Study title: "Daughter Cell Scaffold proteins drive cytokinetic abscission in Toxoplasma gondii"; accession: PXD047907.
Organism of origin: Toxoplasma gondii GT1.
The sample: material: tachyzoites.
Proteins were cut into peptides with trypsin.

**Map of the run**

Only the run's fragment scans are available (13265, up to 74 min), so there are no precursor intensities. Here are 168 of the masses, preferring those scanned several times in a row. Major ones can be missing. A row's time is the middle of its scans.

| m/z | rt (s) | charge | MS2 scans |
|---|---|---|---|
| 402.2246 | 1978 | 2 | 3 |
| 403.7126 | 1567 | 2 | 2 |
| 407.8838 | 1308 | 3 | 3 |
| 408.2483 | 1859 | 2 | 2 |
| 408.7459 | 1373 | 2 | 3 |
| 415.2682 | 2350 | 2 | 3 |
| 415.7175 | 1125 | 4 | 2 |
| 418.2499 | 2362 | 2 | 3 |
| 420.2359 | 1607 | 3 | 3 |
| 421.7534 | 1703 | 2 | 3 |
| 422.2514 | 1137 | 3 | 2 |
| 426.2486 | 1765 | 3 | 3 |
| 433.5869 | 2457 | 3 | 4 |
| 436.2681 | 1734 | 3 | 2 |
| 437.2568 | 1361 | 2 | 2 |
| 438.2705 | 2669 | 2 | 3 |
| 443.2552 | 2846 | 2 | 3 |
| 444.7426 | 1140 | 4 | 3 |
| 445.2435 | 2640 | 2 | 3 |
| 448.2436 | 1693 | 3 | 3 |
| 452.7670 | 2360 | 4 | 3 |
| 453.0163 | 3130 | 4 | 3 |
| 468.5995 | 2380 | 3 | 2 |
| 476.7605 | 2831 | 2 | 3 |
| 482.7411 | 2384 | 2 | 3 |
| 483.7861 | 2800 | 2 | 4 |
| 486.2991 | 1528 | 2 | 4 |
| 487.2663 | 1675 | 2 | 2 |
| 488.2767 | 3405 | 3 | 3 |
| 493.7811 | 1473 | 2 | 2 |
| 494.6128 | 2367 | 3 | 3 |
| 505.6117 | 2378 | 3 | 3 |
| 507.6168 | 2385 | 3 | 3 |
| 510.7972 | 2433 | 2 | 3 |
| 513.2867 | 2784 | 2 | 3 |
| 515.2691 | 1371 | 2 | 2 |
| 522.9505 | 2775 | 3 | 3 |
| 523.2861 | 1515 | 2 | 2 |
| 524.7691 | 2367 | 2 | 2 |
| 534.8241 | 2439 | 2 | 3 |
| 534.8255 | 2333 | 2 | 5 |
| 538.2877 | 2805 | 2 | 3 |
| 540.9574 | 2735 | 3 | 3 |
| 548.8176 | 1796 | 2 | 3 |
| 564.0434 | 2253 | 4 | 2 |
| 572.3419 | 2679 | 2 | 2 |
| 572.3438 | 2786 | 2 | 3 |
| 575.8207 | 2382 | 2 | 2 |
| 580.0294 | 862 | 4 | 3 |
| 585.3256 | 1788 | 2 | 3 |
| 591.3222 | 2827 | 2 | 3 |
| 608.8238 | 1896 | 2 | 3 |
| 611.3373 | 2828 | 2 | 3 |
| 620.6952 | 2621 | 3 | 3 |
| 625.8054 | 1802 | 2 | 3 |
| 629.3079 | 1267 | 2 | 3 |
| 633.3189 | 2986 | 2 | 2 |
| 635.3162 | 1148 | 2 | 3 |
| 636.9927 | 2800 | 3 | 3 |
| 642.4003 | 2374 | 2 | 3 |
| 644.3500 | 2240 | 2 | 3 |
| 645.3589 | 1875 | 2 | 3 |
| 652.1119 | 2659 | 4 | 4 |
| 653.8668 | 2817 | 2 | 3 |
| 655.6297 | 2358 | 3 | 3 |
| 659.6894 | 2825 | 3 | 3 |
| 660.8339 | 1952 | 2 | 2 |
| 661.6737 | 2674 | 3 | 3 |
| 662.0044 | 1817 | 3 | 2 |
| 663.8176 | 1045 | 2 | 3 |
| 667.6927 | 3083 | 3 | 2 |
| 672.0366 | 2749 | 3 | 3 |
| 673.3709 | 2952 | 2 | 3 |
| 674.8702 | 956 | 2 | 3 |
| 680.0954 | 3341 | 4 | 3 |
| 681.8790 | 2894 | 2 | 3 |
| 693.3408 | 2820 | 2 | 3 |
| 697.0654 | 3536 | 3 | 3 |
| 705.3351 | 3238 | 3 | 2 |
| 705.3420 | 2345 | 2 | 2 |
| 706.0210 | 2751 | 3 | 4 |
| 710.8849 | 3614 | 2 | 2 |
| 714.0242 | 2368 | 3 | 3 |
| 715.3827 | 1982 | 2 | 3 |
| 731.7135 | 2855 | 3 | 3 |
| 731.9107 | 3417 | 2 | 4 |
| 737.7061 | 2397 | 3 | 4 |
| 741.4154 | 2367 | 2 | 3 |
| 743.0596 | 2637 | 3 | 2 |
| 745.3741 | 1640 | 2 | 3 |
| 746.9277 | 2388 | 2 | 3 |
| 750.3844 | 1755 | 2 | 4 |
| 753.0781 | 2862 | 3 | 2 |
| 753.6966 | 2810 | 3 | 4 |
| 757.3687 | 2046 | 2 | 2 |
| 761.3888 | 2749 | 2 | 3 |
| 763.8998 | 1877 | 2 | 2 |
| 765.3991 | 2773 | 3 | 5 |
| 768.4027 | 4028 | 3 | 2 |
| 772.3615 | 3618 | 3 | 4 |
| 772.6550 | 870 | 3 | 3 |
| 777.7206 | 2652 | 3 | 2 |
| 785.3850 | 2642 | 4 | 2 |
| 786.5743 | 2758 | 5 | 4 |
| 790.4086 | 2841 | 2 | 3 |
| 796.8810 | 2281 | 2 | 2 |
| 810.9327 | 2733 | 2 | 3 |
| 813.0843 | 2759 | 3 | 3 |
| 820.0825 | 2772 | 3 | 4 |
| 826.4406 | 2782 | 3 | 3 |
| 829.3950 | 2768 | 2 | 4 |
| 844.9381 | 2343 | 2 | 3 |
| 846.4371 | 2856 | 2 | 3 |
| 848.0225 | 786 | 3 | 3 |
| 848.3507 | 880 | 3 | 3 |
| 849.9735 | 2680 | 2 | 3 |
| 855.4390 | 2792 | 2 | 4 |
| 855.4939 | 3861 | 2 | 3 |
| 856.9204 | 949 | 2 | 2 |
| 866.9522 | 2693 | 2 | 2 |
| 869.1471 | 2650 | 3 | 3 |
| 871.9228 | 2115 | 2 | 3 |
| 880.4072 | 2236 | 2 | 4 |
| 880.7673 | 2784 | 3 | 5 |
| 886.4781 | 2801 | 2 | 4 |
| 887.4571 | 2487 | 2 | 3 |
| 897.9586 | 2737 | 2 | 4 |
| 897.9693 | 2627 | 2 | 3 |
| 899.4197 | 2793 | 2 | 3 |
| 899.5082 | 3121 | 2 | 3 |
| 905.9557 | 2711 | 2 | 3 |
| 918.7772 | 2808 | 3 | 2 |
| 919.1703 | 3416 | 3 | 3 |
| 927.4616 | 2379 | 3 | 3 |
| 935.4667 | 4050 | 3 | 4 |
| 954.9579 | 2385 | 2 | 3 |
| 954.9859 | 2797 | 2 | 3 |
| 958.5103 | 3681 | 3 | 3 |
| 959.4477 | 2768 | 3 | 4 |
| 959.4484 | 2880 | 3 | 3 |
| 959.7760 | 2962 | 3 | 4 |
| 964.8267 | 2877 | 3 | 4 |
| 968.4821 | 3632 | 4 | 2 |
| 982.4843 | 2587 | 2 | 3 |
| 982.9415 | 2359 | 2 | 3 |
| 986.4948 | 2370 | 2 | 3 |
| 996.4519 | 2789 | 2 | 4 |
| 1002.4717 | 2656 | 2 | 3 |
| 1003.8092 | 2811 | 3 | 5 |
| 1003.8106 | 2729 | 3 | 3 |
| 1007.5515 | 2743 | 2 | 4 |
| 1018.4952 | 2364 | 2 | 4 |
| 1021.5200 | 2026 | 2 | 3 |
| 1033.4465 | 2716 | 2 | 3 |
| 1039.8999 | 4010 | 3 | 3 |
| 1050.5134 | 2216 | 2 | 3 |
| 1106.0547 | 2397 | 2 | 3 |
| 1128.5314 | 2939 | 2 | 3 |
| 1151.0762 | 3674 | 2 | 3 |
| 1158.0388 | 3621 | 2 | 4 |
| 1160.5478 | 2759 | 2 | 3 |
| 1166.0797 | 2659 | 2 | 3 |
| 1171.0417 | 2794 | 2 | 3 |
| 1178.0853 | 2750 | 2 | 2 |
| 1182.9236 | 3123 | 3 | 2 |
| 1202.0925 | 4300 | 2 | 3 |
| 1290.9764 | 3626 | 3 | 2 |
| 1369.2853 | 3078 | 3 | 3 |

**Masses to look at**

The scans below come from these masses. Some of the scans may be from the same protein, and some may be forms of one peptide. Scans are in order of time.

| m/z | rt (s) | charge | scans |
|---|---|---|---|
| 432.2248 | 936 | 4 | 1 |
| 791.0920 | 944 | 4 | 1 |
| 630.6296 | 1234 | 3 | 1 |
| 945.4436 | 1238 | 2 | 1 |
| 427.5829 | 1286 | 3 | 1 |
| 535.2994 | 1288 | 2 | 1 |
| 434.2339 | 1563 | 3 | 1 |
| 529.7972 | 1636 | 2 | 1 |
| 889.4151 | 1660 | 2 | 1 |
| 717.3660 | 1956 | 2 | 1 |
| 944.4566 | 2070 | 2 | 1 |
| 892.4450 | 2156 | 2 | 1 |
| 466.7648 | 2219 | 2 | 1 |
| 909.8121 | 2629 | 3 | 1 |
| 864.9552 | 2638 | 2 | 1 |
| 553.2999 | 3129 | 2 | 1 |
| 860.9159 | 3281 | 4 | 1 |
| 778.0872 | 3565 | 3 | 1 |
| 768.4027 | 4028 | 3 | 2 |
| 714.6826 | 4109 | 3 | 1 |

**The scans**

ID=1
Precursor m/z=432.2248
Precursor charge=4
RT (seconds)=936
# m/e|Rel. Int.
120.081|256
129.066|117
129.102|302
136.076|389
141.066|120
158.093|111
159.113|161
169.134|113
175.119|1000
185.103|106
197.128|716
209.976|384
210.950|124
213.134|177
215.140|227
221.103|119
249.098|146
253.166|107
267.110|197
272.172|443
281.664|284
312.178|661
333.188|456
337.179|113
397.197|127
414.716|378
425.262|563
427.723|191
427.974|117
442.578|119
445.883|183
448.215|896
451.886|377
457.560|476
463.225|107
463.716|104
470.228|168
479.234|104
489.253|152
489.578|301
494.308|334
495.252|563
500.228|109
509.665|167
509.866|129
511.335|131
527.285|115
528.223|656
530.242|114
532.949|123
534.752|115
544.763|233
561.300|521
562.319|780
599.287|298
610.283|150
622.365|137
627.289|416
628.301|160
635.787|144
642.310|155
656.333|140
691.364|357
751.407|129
Assignment: ELLRQEEHEHLHR (high, 99%)
Source protein: Thioredoxin domain-containing protein (TGGT1_269950, S7V464)
Ions assigned: 175.119 (y1), 312.178 (y2), 425.262 (y3), 213.134 (y3 2+), 562.319 (y4), 281.664 (y4 2+), 691.364 (y5), 414.716 (y6 2+), 479.234 (y7 2+), 457.560 (y10 3+), 495.252 (y11 3+), 532.949 (y12 3+), 158.093 (y1-NH3), 337.179 (y5-H2O 2+), 470.228 (y7-H2O 2+), 534.752 (y8-H2O 2+), 494.308 (b4-H2O), 622.365 (b5-H2O), 751.407 (b6-H2O), 642.310 (b10-H2O 2+), 215.140 (a2), 427.723 (precursor-H2O 4+), 249.098 (internal EH-H2O), 267.110 (internal EH), 511.335 (internal LLRQ), 427.974 (precursor-H2O 4+ 13C)

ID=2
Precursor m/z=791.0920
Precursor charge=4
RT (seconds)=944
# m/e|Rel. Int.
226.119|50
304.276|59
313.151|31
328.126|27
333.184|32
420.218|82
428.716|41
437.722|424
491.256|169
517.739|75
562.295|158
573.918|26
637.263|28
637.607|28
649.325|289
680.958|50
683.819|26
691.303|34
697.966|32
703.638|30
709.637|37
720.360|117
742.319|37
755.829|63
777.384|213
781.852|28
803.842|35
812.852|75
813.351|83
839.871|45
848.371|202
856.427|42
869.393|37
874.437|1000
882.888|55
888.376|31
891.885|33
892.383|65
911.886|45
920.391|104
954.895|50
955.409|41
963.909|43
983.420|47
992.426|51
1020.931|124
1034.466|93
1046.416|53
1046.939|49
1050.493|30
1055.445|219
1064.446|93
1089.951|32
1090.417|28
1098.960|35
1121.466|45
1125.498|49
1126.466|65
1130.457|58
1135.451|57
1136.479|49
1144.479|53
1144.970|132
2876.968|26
Assignment: EGASQREETHGAQENASGSGGSC[Carbamidomethyl]PGASAASASR (high, 99%)
Source protein: Cleavage and polyadenylation specificity factor subunit 2 (TGGT1_219440, S7V279)
Ions assigned: 333.184 (y3), 420.218 (y4), 491.256 (y5), 562.295 (y6), 649.325 (y7), 720.360 (y8), 777.384 (y9), 874.437 (y10), 437.722 (y10 2+), 1034.466 (y11), 517.739 (y11 2+), 954.895 (y21 2+), 1125.498 (b10), 691.303 (b13 2+), 755.829 (b14 2+), 812.852 (b15 2+), 848.371 (b16 2+), 891.885 (b17 2+), 920.391 (b18 2+), 963.909 (b19 2+), 992.426 (b20 2+), 1020.931 (b21 2+), 680.958 (b21 3+), 1064.446 (b22 2+), 1144.479 (b23 2+), 856.427 (y10-H2O), 428.716 (y10-H2O 2+), 803.842 (b15-H2O 2+), 882.888 (b17-H2O 2+), 911.886 (b18-NH3 2+), 955.409 (b19-NH3 2+), 983.420 (b20-H2O 2+), 1055.445 (b22-H2O 2+), 1135.451 (b23-H2O 2+), 226.119 (internal PGA), 313.151 (internal PGAS), 813.351 (b15 2+ 13C), 892.383 (b17 2+ 13C)

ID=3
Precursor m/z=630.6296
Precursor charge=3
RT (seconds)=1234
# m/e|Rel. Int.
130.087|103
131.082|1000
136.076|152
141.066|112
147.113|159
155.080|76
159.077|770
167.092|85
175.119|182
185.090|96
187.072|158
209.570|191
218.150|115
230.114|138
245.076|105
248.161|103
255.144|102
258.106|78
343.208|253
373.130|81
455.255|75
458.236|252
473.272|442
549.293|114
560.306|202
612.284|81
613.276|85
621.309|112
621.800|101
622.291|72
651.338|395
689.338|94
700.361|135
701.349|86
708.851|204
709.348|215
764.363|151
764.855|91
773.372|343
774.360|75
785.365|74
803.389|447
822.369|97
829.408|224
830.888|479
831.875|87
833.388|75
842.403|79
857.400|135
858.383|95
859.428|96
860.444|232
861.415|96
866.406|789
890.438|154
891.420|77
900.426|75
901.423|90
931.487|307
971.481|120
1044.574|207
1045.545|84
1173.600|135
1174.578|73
Assignment: SAADEDGAELKNESPGTAK (high, 99%)
Source protein: Thioredoxin domain-containing protein (TGGT1_269950, S7V464)
Ions assigned: 147.113 (y1), 218.150 (y2), 473.272 (y5), 560.306 (y6), 803.389 (y8), 931.487 (y9), 1044.574 (y10), 1173.600 (y11), 651.338 (y13 2+), 708.851 (y14 2+), 773.372 (y15 2+), 830.888 (y16 2+), 866.406 (y17 2+), 159.077 (b2), 230.114 (b3), 130.087 (y1-NH3), 764.363 (y15-H2O 2+), 764.855 (y15-NH3 2+), 822.369 (y16-NH3 2+), 857.400 (y17-H2O 2+), 141.066 (b2-H2O), 131.082 (a2), 155.080 (internal PG), 185.090 (internal SP), 187.072 (internal AD), 245.076 (internal DE), 709.348 (y14 2+ 13C)

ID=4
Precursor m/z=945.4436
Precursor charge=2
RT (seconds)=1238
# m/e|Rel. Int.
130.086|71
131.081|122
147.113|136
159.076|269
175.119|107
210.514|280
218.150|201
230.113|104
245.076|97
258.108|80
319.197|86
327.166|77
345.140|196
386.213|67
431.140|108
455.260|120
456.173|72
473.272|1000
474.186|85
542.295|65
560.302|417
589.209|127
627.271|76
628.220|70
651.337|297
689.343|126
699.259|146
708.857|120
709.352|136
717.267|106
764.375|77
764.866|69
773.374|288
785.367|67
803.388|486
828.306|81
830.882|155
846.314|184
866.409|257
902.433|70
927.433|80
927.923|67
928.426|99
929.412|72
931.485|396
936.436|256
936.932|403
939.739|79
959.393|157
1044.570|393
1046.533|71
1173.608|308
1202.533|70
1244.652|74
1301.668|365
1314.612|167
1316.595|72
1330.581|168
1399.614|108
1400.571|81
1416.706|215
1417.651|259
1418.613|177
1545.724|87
Same neutral mass as scan 3, in a different charge state and at about the same time. Recurring here: scan 3's y9, y10, y11, y13 2+, y14 2+, y15 2+, y16 2+ and y17 2+.
Assignment: SAADEDGAELKNESPGTAK (high, 99%)
Source protein: Thioredoxin domain-containing protein (TGGT1_269950, S7V464)
Ions assigned: 147.113 (y1), 218.150 (y2), 319.197 (y3), 473.272 (y5), 560.302 (y6), 689.343 (y7), 803.388 (y8), 931.485 (y9), 1044.570 (y10), 1173.608 (y11), 1244.652 (y12), 1301.668 (y13), 651.337 (y13 2+), 1416.706 (y14), 708.857 (y14 2+), 1545.724 (y15), 773.374 (y15 2+), 830.882 (y16 2+), 866.409 (y17 2+), 159.076 (b2), 230.113 (b3), 345.140 (b4), 474.186 (b5), 589.209 (b6), 717.267 (b8), 846.314 (b9), 959.393 (b10), 1330.581 (b13), 130.086 (y1-NH3), 455.260 (y5-H2O), 542.295 (y6-H2O), 785.367 (y8-H2O), 764.375 (y15-H2O 2+), 764.866 (y15-NH3 2+), 456.173 (b5-H2O), 628.220 (b7-H2O), 699.259 (b8-H2O), 828.306 (b9-H2O), 1399.614 (b14-H2O), 1400.571 (b14-NH3), 131.081 (a2), 936.436 (precursor-H2O 2+), 936.932 (precursor-NH3 2+), 245.076 (internal DE), 258.108 (internal AAD), 327.166 (internal PGTA), 431.140 (internal ADED), 709.352 (y14 2+ 13C)

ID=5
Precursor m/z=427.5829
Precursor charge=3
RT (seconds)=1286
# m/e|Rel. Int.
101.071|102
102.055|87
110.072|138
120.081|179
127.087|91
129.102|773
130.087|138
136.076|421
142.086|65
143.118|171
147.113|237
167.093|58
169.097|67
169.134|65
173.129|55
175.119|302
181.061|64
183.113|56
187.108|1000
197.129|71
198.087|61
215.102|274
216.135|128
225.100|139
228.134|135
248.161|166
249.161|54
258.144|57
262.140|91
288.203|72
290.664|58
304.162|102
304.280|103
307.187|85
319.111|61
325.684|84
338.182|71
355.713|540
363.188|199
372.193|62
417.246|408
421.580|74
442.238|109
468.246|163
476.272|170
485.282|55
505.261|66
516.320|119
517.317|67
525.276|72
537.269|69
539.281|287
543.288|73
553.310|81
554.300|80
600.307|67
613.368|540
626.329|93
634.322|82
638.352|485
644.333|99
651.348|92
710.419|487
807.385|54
Assignment: QNLSKPPVIER (high, 99%)
Source protein: Putative Lsm12 (TGGT1_232720, S7WJ57)
Ions assigned: 175.119 (y1), 304.162 (y2), 417.246 (y3), 613.368 (y5), 307.187 (y5 2+), 710.419 (y6), 355.713 (y6 2+), 225.100 (b2-H2O), 338.182 (b3-H2O), 553.310 (b5-H2O), 651.348 (b6-NH3), 325.684 (b6-H2O 2+), 101.071 (a1), 421.580 (precursor-H2O 3+), 102.055 (immonium E)

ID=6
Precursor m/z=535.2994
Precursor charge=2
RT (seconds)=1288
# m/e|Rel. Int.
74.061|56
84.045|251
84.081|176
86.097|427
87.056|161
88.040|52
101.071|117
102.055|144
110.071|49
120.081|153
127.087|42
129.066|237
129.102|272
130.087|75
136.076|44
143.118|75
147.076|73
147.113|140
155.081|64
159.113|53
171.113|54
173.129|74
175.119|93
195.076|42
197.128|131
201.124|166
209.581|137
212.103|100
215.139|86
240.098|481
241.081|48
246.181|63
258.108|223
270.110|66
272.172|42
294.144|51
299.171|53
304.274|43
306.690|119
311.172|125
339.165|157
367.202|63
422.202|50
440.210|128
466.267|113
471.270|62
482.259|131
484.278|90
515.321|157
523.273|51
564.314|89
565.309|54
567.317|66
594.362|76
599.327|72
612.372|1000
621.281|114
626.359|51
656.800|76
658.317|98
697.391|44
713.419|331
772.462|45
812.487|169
Assignment: EQVTPPTAVK (high, 99%)
Source protein: Thioredoxin domain-containing protein (TGGT1_269950, S7V464)
Ions assigned: 147.113 (y1), 246.181 (y2), 515.321 (y5), 612.372 (y6), 306.690 (y6 2+), 713.419 (y7), 812.487 (y8), 258.108 (b2), 129.102 (y1-H2O), 130.087 (y1-NH3), 594.362 (y6-H2O), 240.098 (b2-H2O), 241.081 (b2-NH3), 339.165 (b3-H2O), 440.210 (b4-H2O), 102.055 (a1), 143.118 (internal AV-CO), 171.113 (internal AV), 173.129 (internal VT-CO), 201.124 (internal VT), 466.267 (internal PPTAV), 74.061 (immonium T), 84.045 (immonium E-H2O), 84.081 (immonium K-NH3), 101.071 (immonium Q)

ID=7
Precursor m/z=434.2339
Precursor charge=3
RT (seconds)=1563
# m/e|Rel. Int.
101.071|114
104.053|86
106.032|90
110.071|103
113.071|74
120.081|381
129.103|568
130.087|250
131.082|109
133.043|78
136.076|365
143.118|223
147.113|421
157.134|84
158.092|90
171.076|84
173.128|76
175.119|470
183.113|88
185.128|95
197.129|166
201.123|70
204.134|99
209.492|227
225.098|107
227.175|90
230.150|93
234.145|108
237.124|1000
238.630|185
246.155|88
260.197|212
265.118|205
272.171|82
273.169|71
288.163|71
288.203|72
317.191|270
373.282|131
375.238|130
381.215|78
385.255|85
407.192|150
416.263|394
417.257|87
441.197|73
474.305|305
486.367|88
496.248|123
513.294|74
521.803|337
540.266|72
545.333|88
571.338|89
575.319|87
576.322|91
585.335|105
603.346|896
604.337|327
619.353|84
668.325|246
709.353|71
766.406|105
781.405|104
Assignment: unassigned

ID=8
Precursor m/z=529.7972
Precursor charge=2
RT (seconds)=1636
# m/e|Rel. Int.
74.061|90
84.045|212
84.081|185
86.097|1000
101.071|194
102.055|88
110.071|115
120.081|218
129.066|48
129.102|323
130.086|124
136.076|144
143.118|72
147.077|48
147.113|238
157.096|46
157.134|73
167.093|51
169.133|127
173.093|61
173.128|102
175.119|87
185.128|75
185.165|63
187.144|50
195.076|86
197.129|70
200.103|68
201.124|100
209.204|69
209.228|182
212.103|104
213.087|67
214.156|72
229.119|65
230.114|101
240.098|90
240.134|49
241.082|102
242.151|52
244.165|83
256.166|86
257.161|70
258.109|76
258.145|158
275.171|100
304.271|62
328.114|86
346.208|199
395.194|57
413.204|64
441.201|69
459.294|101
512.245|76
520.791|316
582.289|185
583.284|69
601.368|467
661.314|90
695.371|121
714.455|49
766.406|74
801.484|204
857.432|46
Assignment: QESLAALAQK (high, 99%)
Source protein: Thioredoxin domain-containing protein (TGGT1_269950, S7V464)
Ions assigned: 147.113 (y1), 275.171 (y2), 346.208 (y3), 459.294 (y4), 601.368 (y6), 714.455 (y7), 801.484 (y8), 258.109 (b2), 129.102 (y1-H2O), 130.086 (y1-NH3), 257.161 (y2-H2O), 258.145 (y2-NH3), 240.098 (b2-H2O), 241.082 (b2-NH3), 328.114 (b3-NH3), 441.201 (b4-NH3), 582.289 (b6-H2O), 695.371 (b7-H2O), 766.406 (b8-H2O), 101.071 (a1), 230.114 (a2), 520.791 (precursor-H2O 2+), 157.134 (internal LA-CO), 173.128 (internal SL-CO), 185.128 (internal LA), 200.103 (internal AQ), 201.124 (internal SL), 256.166 (internal LAA), 84.045 (immonium E-H2O), 84.081 (immonium K-NH3), 86.097 (immonium L/I), 102.055 (immonium E)

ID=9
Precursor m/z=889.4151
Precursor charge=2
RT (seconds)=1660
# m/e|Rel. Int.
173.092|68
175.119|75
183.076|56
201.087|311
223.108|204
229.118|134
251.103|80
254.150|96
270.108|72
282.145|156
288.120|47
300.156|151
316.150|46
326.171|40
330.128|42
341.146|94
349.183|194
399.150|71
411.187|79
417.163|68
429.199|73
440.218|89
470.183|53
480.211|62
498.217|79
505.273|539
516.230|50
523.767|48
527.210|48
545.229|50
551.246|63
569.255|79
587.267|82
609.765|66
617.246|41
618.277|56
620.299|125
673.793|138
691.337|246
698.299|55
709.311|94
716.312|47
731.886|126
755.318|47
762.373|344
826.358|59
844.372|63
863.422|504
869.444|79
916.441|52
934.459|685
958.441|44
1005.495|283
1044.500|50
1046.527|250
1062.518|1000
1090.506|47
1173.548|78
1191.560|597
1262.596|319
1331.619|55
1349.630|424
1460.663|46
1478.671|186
Assignment: EAVESAEGAATAADGVSSR (high, 99%)
Source protein: Putative Lsm12 (TGGT1_232720, S7WJ57)
Ions assigned: 175.119 (y1), 349.183 (y3), 505.273 (y5), 620.299 (y6), 691.337 (y7), 762.373 (y8), 863.422 (y9), 934.459 (y10), 1005.495 (y11), 1062.518 (y12), 1191.560 (y13), 1262.596 (y14), 1349.630 (y15), 1478.671 (y16), 201.087 (b2), 300.156 (b3), 429.199 (b4), 516.230 (b5), 587.267 (b6), 716.312 (b7), 844.372 (b9), 916.441 (y10-H2O), 1044.500 (y12-H2O), 1173.548 (y13-H2O), 1331.619 (y15-H2O), 1460.663 (y16-H2O), 183.076 (b2-H2O), 282.145 (b3-H2O), 411.187 (b4-H2O), 498.217 (b5-H2O), 569.255 (b6-H2O), 698.299 (b7-H2O), 755.318 (b8-H2O), 826.358 (b9-H2O), 173.092 (a2), 229.118 (internal VE), 270.108 (internal ESA-H2O), 288.120 (internal ESA), 316.150 (internal VES), 417.163 (internal ESAE)

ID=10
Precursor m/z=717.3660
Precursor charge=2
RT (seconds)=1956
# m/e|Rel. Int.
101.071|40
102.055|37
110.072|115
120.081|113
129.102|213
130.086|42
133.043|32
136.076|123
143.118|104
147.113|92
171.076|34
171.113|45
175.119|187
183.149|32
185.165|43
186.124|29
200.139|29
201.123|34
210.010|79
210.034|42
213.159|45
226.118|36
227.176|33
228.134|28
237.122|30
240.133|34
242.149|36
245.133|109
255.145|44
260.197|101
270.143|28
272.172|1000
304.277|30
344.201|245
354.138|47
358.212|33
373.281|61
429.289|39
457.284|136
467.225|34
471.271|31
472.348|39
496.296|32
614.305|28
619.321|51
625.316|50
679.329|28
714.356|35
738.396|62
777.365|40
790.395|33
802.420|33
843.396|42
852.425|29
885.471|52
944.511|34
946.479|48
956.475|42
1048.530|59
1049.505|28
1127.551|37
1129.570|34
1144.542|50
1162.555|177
Assignment: GLGSAYFLHTDPR (high, 99%)
Source protein: Thioredoxin domain-containing protein (TGGT1_269950, S7V464)
Ions assigned: 175.119 (y1), 272.172 (y2), 738.396 (y6), 1048.530 (y8), 171.113 (b2), 228.134 (b3), 946.479 (b9), 1162.555 (b11), 255.145 (y2-NH3), 1144.542 (b11-H2O), 143.118 (a2), 200.139 (a3), 467.225 (internal LHTD), 110.072 (immonium H), 120.081 (immonium F), 136.076 (immonium Y)

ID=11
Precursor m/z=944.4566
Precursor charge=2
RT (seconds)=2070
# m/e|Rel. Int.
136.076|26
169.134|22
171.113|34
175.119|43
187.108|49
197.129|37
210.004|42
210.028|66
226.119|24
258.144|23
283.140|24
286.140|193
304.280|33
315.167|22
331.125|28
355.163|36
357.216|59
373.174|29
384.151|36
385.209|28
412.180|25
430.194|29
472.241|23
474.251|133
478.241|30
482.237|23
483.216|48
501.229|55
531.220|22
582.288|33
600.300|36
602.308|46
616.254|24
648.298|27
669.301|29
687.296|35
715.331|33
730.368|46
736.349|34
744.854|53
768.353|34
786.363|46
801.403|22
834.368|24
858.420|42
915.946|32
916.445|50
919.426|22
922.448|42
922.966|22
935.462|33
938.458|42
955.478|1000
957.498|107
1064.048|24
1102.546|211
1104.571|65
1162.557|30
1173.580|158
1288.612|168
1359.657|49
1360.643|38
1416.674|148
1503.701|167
Assignment: VADVSGADAFPGAQQPAMR (high, 99%)
Source protein: Thioredoxin domain-containing protein (TGGT1_269950, S7V464)
Ions assigned: 175.119 (y1), 474.251 (y4), 602.308 (y5), 730.368 (y6), 801.403 (y7), 858.420 (y8), 955.478 (y9), 478.241 (y9 2+), 1102.546 (y10), 1173.580 (y11), 1288.612 (y12), 1359.657 (y13), 1416.674 (y14), 1503.701 (y15), 171.113 (b2), 286.140 (b3), 385.209 (b4), 472.241 (b5), 600.300 (b7), 715.331 (b8), 786.363 (b9), 938.458 (y9-NH3), 582.288 (b7-H2O), 768.353 (b9-H2O), 258.144 (a3), 357.216 (a4), 187.108 (internal VS), 226.119 (internal QP), 315.167 (internal VSGA), 331.125 (internal SGAD), 373.174 (internal ADVS), 482.237 (internal PGAQQ)

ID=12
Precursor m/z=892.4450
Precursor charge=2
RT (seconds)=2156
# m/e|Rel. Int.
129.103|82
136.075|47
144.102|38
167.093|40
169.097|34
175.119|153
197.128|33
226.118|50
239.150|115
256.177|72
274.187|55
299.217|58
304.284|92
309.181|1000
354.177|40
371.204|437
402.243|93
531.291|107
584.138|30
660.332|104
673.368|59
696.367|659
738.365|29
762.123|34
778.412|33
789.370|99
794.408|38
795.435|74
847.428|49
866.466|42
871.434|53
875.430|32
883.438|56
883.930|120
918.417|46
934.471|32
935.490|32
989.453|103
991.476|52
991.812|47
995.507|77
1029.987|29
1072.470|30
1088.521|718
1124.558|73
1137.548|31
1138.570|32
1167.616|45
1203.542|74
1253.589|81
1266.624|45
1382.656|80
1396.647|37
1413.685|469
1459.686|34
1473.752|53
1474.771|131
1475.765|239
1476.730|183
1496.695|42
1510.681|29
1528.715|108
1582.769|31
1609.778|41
Assignment: VRDPLDVAEEEENLR (high, 99%)
Source protein: Thioredoxin domain-containing protein (TGGT1_269950, S7V464)
Ions assigned: 175.119 (y1), 402.243 (y3), 531.291 (y4), 660.332 (y5), 789.370 (y6), 918.417 (y7), 989.453 (y8), 1088.521 (y9), 1203.542 (y10), 1413.685 (y12), 1528.715 (y13), 256.177 (b2), 371.204 (b3), 696.367 (b6), 795.435 (b7), 866.466 (b8), 995.507 (b9), 1124.558 (b10), 1253.589 (b11), 1382.656 (b12), 1496.695 (b13), 1609.778 (b14), 1396.647 (y12-NH3), 239.150 (b2-NH3), 354.177 (b3-NH3), 778.412 (b7-NH3), 883.438 (precursor-H2O 2+), 883.930 (precursor-NH3 2+)

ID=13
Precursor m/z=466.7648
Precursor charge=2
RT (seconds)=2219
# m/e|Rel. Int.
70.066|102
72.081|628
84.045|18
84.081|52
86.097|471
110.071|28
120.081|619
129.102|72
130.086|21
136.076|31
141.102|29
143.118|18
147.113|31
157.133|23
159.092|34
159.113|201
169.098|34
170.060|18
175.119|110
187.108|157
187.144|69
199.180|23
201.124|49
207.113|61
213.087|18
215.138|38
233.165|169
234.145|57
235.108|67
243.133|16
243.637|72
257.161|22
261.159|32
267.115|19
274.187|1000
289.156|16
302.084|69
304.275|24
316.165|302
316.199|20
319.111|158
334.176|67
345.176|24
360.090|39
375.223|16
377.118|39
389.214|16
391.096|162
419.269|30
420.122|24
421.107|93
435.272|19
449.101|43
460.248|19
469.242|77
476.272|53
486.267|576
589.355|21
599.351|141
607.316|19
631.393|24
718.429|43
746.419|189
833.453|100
Assignment: VSFIPDVR (high, 99%)
Source protein: Thioredoxin domain-containing protein (TGGT1_269950, S7V464)
Ions assigned: 175.119 (y1), 274.187 (y2), 389.214 (y3), 486.267 (y4), 243.637 (y4 2+), 599.351 (y5), 746.419 (y6), 833.453 (y7), 187.108 (b2), 334.176 (b3), 257.161 (y2-NH3), 469.242 (y4-NH3), 169.098 (b2-H2O), 316.165 (b3-H2O), 159.113 (a2), 207.113 (internal SF-CO), 213.087 (internal PD), 233.165 (internal FI-CO), 235.108 (internal SF), 261.159 (internal FI), 70.066 (immonium P), 72.081 (immonium V), 86.097 (immonium L/I), 120.081 (immonium F)

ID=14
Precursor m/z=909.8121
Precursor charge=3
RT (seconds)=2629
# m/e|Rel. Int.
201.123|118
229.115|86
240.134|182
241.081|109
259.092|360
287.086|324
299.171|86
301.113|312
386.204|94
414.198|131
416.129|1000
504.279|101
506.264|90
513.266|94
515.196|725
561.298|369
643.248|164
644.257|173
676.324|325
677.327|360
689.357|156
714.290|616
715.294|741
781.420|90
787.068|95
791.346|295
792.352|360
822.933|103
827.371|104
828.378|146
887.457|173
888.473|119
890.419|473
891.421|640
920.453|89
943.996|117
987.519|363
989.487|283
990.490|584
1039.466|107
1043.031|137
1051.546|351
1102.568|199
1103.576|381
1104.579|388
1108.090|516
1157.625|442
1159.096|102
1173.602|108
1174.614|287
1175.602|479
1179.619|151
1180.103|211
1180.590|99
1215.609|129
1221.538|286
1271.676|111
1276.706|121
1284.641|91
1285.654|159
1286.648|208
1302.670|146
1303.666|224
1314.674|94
Assignment: GQDIVIQSLEVTIRPPYEPSSVSGR (fairly high, 90%)
Source protein: Putative Lsm12 (TGGT1_232720, S7WJ57)
Ions assigned: 689.357 (y7), 822.933 (y15 2+), 887.457 (y16 2+), 943.996 (y17 2+), 987.519 (y18 2+), 1051.546 (y19 2+), 1108.090 (y20 2+), 1157.625 (y21 2+), 1271.676 (y23 2+), 301.113 (b3), 414.198 (b4), 513.266 (b5), 1043.031 (y19-NH3 2+), 1103.576 (b20-NH3 2+), 386.204 (a4)

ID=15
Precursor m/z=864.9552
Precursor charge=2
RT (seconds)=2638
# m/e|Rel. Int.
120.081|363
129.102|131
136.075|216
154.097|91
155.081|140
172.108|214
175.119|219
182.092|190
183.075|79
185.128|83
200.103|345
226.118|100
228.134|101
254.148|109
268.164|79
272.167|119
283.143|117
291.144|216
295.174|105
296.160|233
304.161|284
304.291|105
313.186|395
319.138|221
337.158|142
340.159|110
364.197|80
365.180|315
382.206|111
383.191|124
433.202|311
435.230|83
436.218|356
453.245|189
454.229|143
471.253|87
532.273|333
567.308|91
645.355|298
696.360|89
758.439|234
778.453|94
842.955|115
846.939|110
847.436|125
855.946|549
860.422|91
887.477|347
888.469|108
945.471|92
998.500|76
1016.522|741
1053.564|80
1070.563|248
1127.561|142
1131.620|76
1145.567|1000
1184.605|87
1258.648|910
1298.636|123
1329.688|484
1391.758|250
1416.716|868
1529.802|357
Assignment: QALSALEEELLVEER (high, 99%)
Source protein: Thioredoxin domain-containing protein (TGGT1_269950, S7V464)
Ions assigned: 175.119 (y1), 304.161 (y2), 433.202 (y3), 532.273 (y4), 645.355 (y5), 758.439 (y6), 887.477 (y7), 1016.522 (y8), 1145.567 (y9), 1258.648 (y10), 1329.688 (y11), 1416.716 (y12), 1529.802 (y13), 200.103 (b2), 313.186 (b3), 471.253 (b5), 1127.561 (y9-H2O), 182.092 (b2-H2O), 183.075 (b2-NH3), 295.174 (b3-H2O), 296.160 (b3-NH3), 382.206 (b4-H2O), 383.191 (b4-NH3), 453.245 (b5-H2O), 454.229 (b5-NH3), 567.308 (b6-NH3), 696.360 (b7-NH3), 172.108 (a2), 855.946 (precursor-H2O 2+), 185.128 (internal AL)

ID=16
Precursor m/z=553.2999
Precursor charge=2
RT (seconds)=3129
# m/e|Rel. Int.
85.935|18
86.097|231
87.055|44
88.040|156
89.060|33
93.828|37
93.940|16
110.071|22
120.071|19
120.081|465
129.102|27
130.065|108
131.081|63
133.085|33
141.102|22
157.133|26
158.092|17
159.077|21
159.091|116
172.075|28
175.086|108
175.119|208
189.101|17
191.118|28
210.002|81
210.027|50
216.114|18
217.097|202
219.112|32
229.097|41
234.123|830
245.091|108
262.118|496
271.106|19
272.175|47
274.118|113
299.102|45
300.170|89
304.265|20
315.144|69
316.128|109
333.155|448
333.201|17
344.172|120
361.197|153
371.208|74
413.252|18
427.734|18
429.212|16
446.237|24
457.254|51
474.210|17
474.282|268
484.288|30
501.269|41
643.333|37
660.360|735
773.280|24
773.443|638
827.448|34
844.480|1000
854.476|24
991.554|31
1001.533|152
Assignment: NFALWLWR (high, 99%)
Source protein: Thioredoxin domain-containing protein (TGGT1_269950, S7V464)
Ions assigned: 175.119 (y1), 361.197 (y2), 474.282 (y3), 660.360 (y4), 773.443 (y5), 844.480 (y6), 991.554 (y7), 262.118 (b2), 333.155 (b3), 446.237 (b4), 158.092 (y1-NH3), 344.172 (y2-NH3), 457.254 (y3-NH3), 643.333 (y4-NH3), 827.448 (y6-NH3), 245.091 (b2-NH3), 315.144 (b3-H2O), 316.128 (b3-NH3), 429.212 (b4-NH3), 87.055 (a1), 234.123 (a2), 191.118 (internal FA-CO), 219.112 (internal FA), 272.175 (internal LW-CO), 300.170 (internal LW), 371.208 (internal ALW), 413.252 (internal LWL), 484.288 (internal ALWL), 86.097 (immonium L/I), 120.081 (immonium F), 159.091 (immonium W)

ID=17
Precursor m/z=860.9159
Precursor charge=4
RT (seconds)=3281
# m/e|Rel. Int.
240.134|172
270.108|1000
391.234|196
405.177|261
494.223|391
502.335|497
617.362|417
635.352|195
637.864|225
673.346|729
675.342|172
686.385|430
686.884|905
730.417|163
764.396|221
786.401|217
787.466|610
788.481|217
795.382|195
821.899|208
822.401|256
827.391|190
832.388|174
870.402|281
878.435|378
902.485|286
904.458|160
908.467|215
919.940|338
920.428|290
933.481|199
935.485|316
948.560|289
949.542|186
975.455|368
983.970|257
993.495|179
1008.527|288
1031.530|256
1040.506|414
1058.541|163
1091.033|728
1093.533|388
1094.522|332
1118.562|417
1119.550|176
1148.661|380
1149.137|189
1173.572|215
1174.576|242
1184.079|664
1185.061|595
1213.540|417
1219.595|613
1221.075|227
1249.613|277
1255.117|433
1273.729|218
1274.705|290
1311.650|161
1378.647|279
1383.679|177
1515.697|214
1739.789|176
Assignment: ELGPDYGSLAAWTLQVSHHEMSEDGIDTLLR (high, 99%)
Source protein: Thioredoxin domain-containing protein (TGGT1_269950, S7V464)
Ions assigned: 502.335 (y4), 617.362 (y5), 787.466 (y7), 902.485 (y8), 1031.530 (y9), 1118.562 (y10), 1249.613 (y11), 1378.647 (y12), 1515.697 (y13), 1739.789 (y15), 870.402 (y15 2+), 919.940 (y16 2+), 983.970 (y17 2+), 1040.506 (y18 2+), 1091.033 (y19 2+), 1184.079 (y20 2+), 1219.595 (y21 2+), 1255.117 (y22 2+), 1311.650 (y23 2+), 1383.679 (y25 2+), 975.455 (y17-NH3 2+), 494.223 (b5-H2O), 270.108 (internal GPD)

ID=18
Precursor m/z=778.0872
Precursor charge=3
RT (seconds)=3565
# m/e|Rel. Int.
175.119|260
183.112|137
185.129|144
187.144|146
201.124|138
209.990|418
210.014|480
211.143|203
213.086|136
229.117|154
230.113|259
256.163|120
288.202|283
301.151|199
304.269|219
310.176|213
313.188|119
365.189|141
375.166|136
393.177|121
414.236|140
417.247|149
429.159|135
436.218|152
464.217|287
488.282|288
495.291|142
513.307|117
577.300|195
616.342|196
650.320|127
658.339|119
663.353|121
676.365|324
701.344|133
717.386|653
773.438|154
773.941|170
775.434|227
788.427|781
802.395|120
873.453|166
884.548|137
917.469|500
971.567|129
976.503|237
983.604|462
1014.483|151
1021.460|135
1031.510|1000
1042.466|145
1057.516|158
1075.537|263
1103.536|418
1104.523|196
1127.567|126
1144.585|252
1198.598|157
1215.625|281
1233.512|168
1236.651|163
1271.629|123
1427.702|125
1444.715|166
Assignment: YTQAIVVLTQALNEATQAELR (high, 99%)
Source protein: WD domain, G-beta repeat-containing protein (TGGT1_262410, S7W6N1)
Ions assigned: 175.119 (y1), 288.202 (y2), 417.247 (y3), 488.282 (y4), 616.342 (y5), 717.386 (y6), 788.427 (y7), 917.469 (y8), 1031.510 (y9), 1144.585 (y10), 1215.625 (y11), 1444.715 (y13), 393.177 (b3), 464.217 (b4), 577.300 (b5), 676.365 (b6), 775.434 (b7), 1014.483 (y9-NH3), 1127.567 (y10-NH3), 1198.598 (y11-NH3), 663.353 (y12-H2O 2+), 1427.702 (y13-NH3), 375.166 (b3-H2O), 971.567 (b9-H2O), 436.218 (a4), 185.129 (internal AI), 230.113 (internal TQ), 301.151 (internal TQA), 313.188 (internal QAI), 414.236 (internal TQAI)

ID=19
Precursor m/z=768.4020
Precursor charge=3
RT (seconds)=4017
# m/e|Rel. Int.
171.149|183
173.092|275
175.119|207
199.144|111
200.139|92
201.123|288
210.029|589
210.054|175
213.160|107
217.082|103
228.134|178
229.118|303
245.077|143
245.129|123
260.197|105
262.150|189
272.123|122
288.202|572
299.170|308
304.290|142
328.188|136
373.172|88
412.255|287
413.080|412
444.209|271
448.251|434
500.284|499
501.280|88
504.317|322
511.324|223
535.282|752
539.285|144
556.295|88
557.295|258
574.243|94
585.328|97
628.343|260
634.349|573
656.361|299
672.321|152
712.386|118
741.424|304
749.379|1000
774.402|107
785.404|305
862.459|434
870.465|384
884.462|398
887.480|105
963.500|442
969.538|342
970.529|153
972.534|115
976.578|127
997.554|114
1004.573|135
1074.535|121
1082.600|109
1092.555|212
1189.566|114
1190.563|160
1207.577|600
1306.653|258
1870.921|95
Assignment: TAAEAIVEVLVDETLDVSSVSR (high, 99%)
Source protein: Thioredoxin domain-containing protein (TGGT1_269950, S7V464)
Ions assigned: 175.119 (y1), 262.150 (y2), 448.251 (y4), 535.282 (y5), 634.349 (y6), 749.379 (y7), 862.459 (y8), 963.500 (y9), 1092.555 (y10), 1207.577 (y11), 1306.653 (y12), 173.092 (b2), 373.172 (b4), 444.209 (b5), 557.295 (b6), 656.361 (b7), 785.404 (b8), 884.462 (b9), 997.554 (b10), 1074.535 (y10-H2O), 1189.566 (y11-H2O), 1190.563 (y11-NH3), 539.285 (b6-H2O), 201.123 (internal VE-CO), 213.160 (internal IV), 217.082 (internal DE-CO), 229.118 (internal VE), 245.077 (internal DE), 272.123 (internal AAE), 328.188 (internal VEV)

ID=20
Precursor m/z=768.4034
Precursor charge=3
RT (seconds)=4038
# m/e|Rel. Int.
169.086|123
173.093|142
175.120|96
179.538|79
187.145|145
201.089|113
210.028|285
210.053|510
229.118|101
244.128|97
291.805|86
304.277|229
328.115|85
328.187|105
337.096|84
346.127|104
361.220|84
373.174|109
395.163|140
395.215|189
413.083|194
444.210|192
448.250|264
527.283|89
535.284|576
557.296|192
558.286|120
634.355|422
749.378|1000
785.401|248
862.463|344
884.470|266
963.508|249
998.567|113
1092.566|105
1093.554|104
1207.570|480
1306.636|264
The same precursor as scan 19 and at about the same time. The peaks in common include scan 19's y5, y6, y7, y8, y9, y10, y11 and y12.
Assignment: TAAEAIVEVLVDETLDVSSVSR (high, 99%)
Source protein: Thioredoxin domain-containing protein (TGGT1_269950, S7V464)
Ions assigned: 175.120 (y1), 361.220 (y3), 448.250 (y4), 535.284 (y5), 634.355 (y6), 749.378 (y7), 862.463 (y8), 963.508 (y9), 1092.566 (y10), 1207.570 (y11), 1306.636 (y12), 173.093 (b2), 244.128 (b3), 373.174 (b4), 444.210 (b5), 557.296 (b6), 785.401 (b8), 884.470 (b9), 201.089 (internal AE), 229.118 (internal VE), 328.115 (internal DET-H2O), 328.187 (internal VEV), 346.127 (internal DET)

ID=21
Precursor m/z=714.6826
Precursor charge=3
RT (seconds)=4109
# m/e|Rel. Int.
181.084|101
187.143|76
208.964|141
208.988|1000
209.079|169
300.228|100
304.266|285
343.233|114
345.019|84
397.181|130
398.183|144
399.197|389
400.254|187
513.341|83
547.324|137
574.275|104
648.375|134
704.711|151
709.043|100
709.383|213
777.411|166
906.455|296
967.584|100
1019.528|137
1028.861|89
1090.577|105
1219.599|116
Assignment: ETDVSFMIEALEETFGPVK (high, 99%)
Source protein: Thioredoxin domain-containing protein (TGGT1_269950, S7V464)
Ions assigned: 343.233 (y3), 400.254 (y4), 547.324 (y5), 648.375 (y6), 777.411 (y7), 906.455 (y8), 1019.528 (y9), 1090.577 (y10), 1219.599 (y11)

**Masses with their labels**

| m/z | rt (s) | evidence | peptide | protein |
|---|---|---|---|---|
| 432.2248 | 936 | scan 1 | ELLRQEEHEHLHR | Thioredoxin domain-containing protein (S7V464) |
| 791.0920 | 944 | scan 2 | EGASQREETHGAQENASGSGGSC[Carbamidomethyl]PGASAASASR | Cleavage and polyadenylation specificity factor subunit 2 (S7V279) |
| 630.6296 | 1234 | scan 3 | SAADEDGAELKNESPGTAK | Thioredoxin domain-containing protein (S7V464) |
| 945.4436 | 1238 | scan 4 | SAADEDGAELKNESPGTAK | Thioredoxin domain-containing protein (S7V464) |
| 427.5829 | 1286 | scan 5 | QNLSKPPVIER | Putative Lsm12 (S7WJ57) |
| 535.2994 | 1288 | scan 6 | EQVTPPTAVK | Thioredoxin domain-containing protein (S7V464) |
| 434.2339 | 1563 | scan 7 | unknown | - |
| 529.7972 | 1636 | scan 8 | QESLAALAQK | Thioredoxin domain-containing protein (S7V464) |
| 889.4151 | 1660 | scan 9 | EAVESAEGAATAADGVSSR | Putative Lsm12 (S7WJ57) |
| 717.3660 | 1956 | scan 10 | GLGSAYFLHTDPR | Thioredoxin domain-containing protein (S7V464) |
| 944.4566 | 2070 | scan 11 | VADVSGADAFPGAQQPAMR | Thioredoxin domain-containing protein (S7V464) |
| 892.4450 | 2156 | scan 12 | VRDPLDVAEEEENLR | Thioredoxin domain-containing protein (S7V464) |
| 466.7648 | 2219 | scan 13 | VSFIPDVR | Thioredoxin domain-containing protein (S7V464) |
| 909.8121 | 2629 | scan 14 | GQDIVIQSLEVTIRPPYEPSSVSGR | Putative Lsm12 (S7WJ57) |
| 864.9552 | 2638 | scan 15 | QALSALEEELLVEER | Thioredoxin domain-containing protein (S7V464) |
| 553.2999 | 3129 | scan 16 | NFALWLWR | Thioredoxin domain-containing protein (S7V464) |
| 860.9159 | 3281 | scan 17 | ELGPDYGSLAAWTLQVSHHEMSEDGIDTLLR | Thioredoxin domain-containing protein (S7V464) |
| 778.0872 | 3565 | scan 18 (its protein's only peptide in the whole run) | YTQAIVVLTQALNEATQAELR | WD domain, G-beta repeat-containing protein (S7W6N1) (rests on one peptide) |
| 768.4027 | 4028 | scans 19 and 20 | TAAEAIVEVLVDETLDVSSVSR | Thioredoxin domain-containing protein (S7V464) |
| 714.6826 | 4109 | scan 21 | ETDVSFMIEALEETFGPVK | Thioredoxin domain-containing protein (S7V464) |

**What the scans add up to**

- Scans 1, 3, 4, 6, 8, 10, 11, 12, 13, 15, 16, 17, 19, 20 and 21: 13 peptides of Thioredoxin domain-containing protein (TGGT1_269950, S7V464). These scans cover residues 155-162, 172-221, 446-464, 571-583, 598-616, 619-633, 675-694, 759-781, 790-811 and 837-849 of its 944 residues.
- Scans 5, 9 and 14: 3 peptides of Putative Lsm12 (TGGT1_232720, S7WJ57). These scans cover residues 93-103, 150-174 and 229-247 of its 249 residues.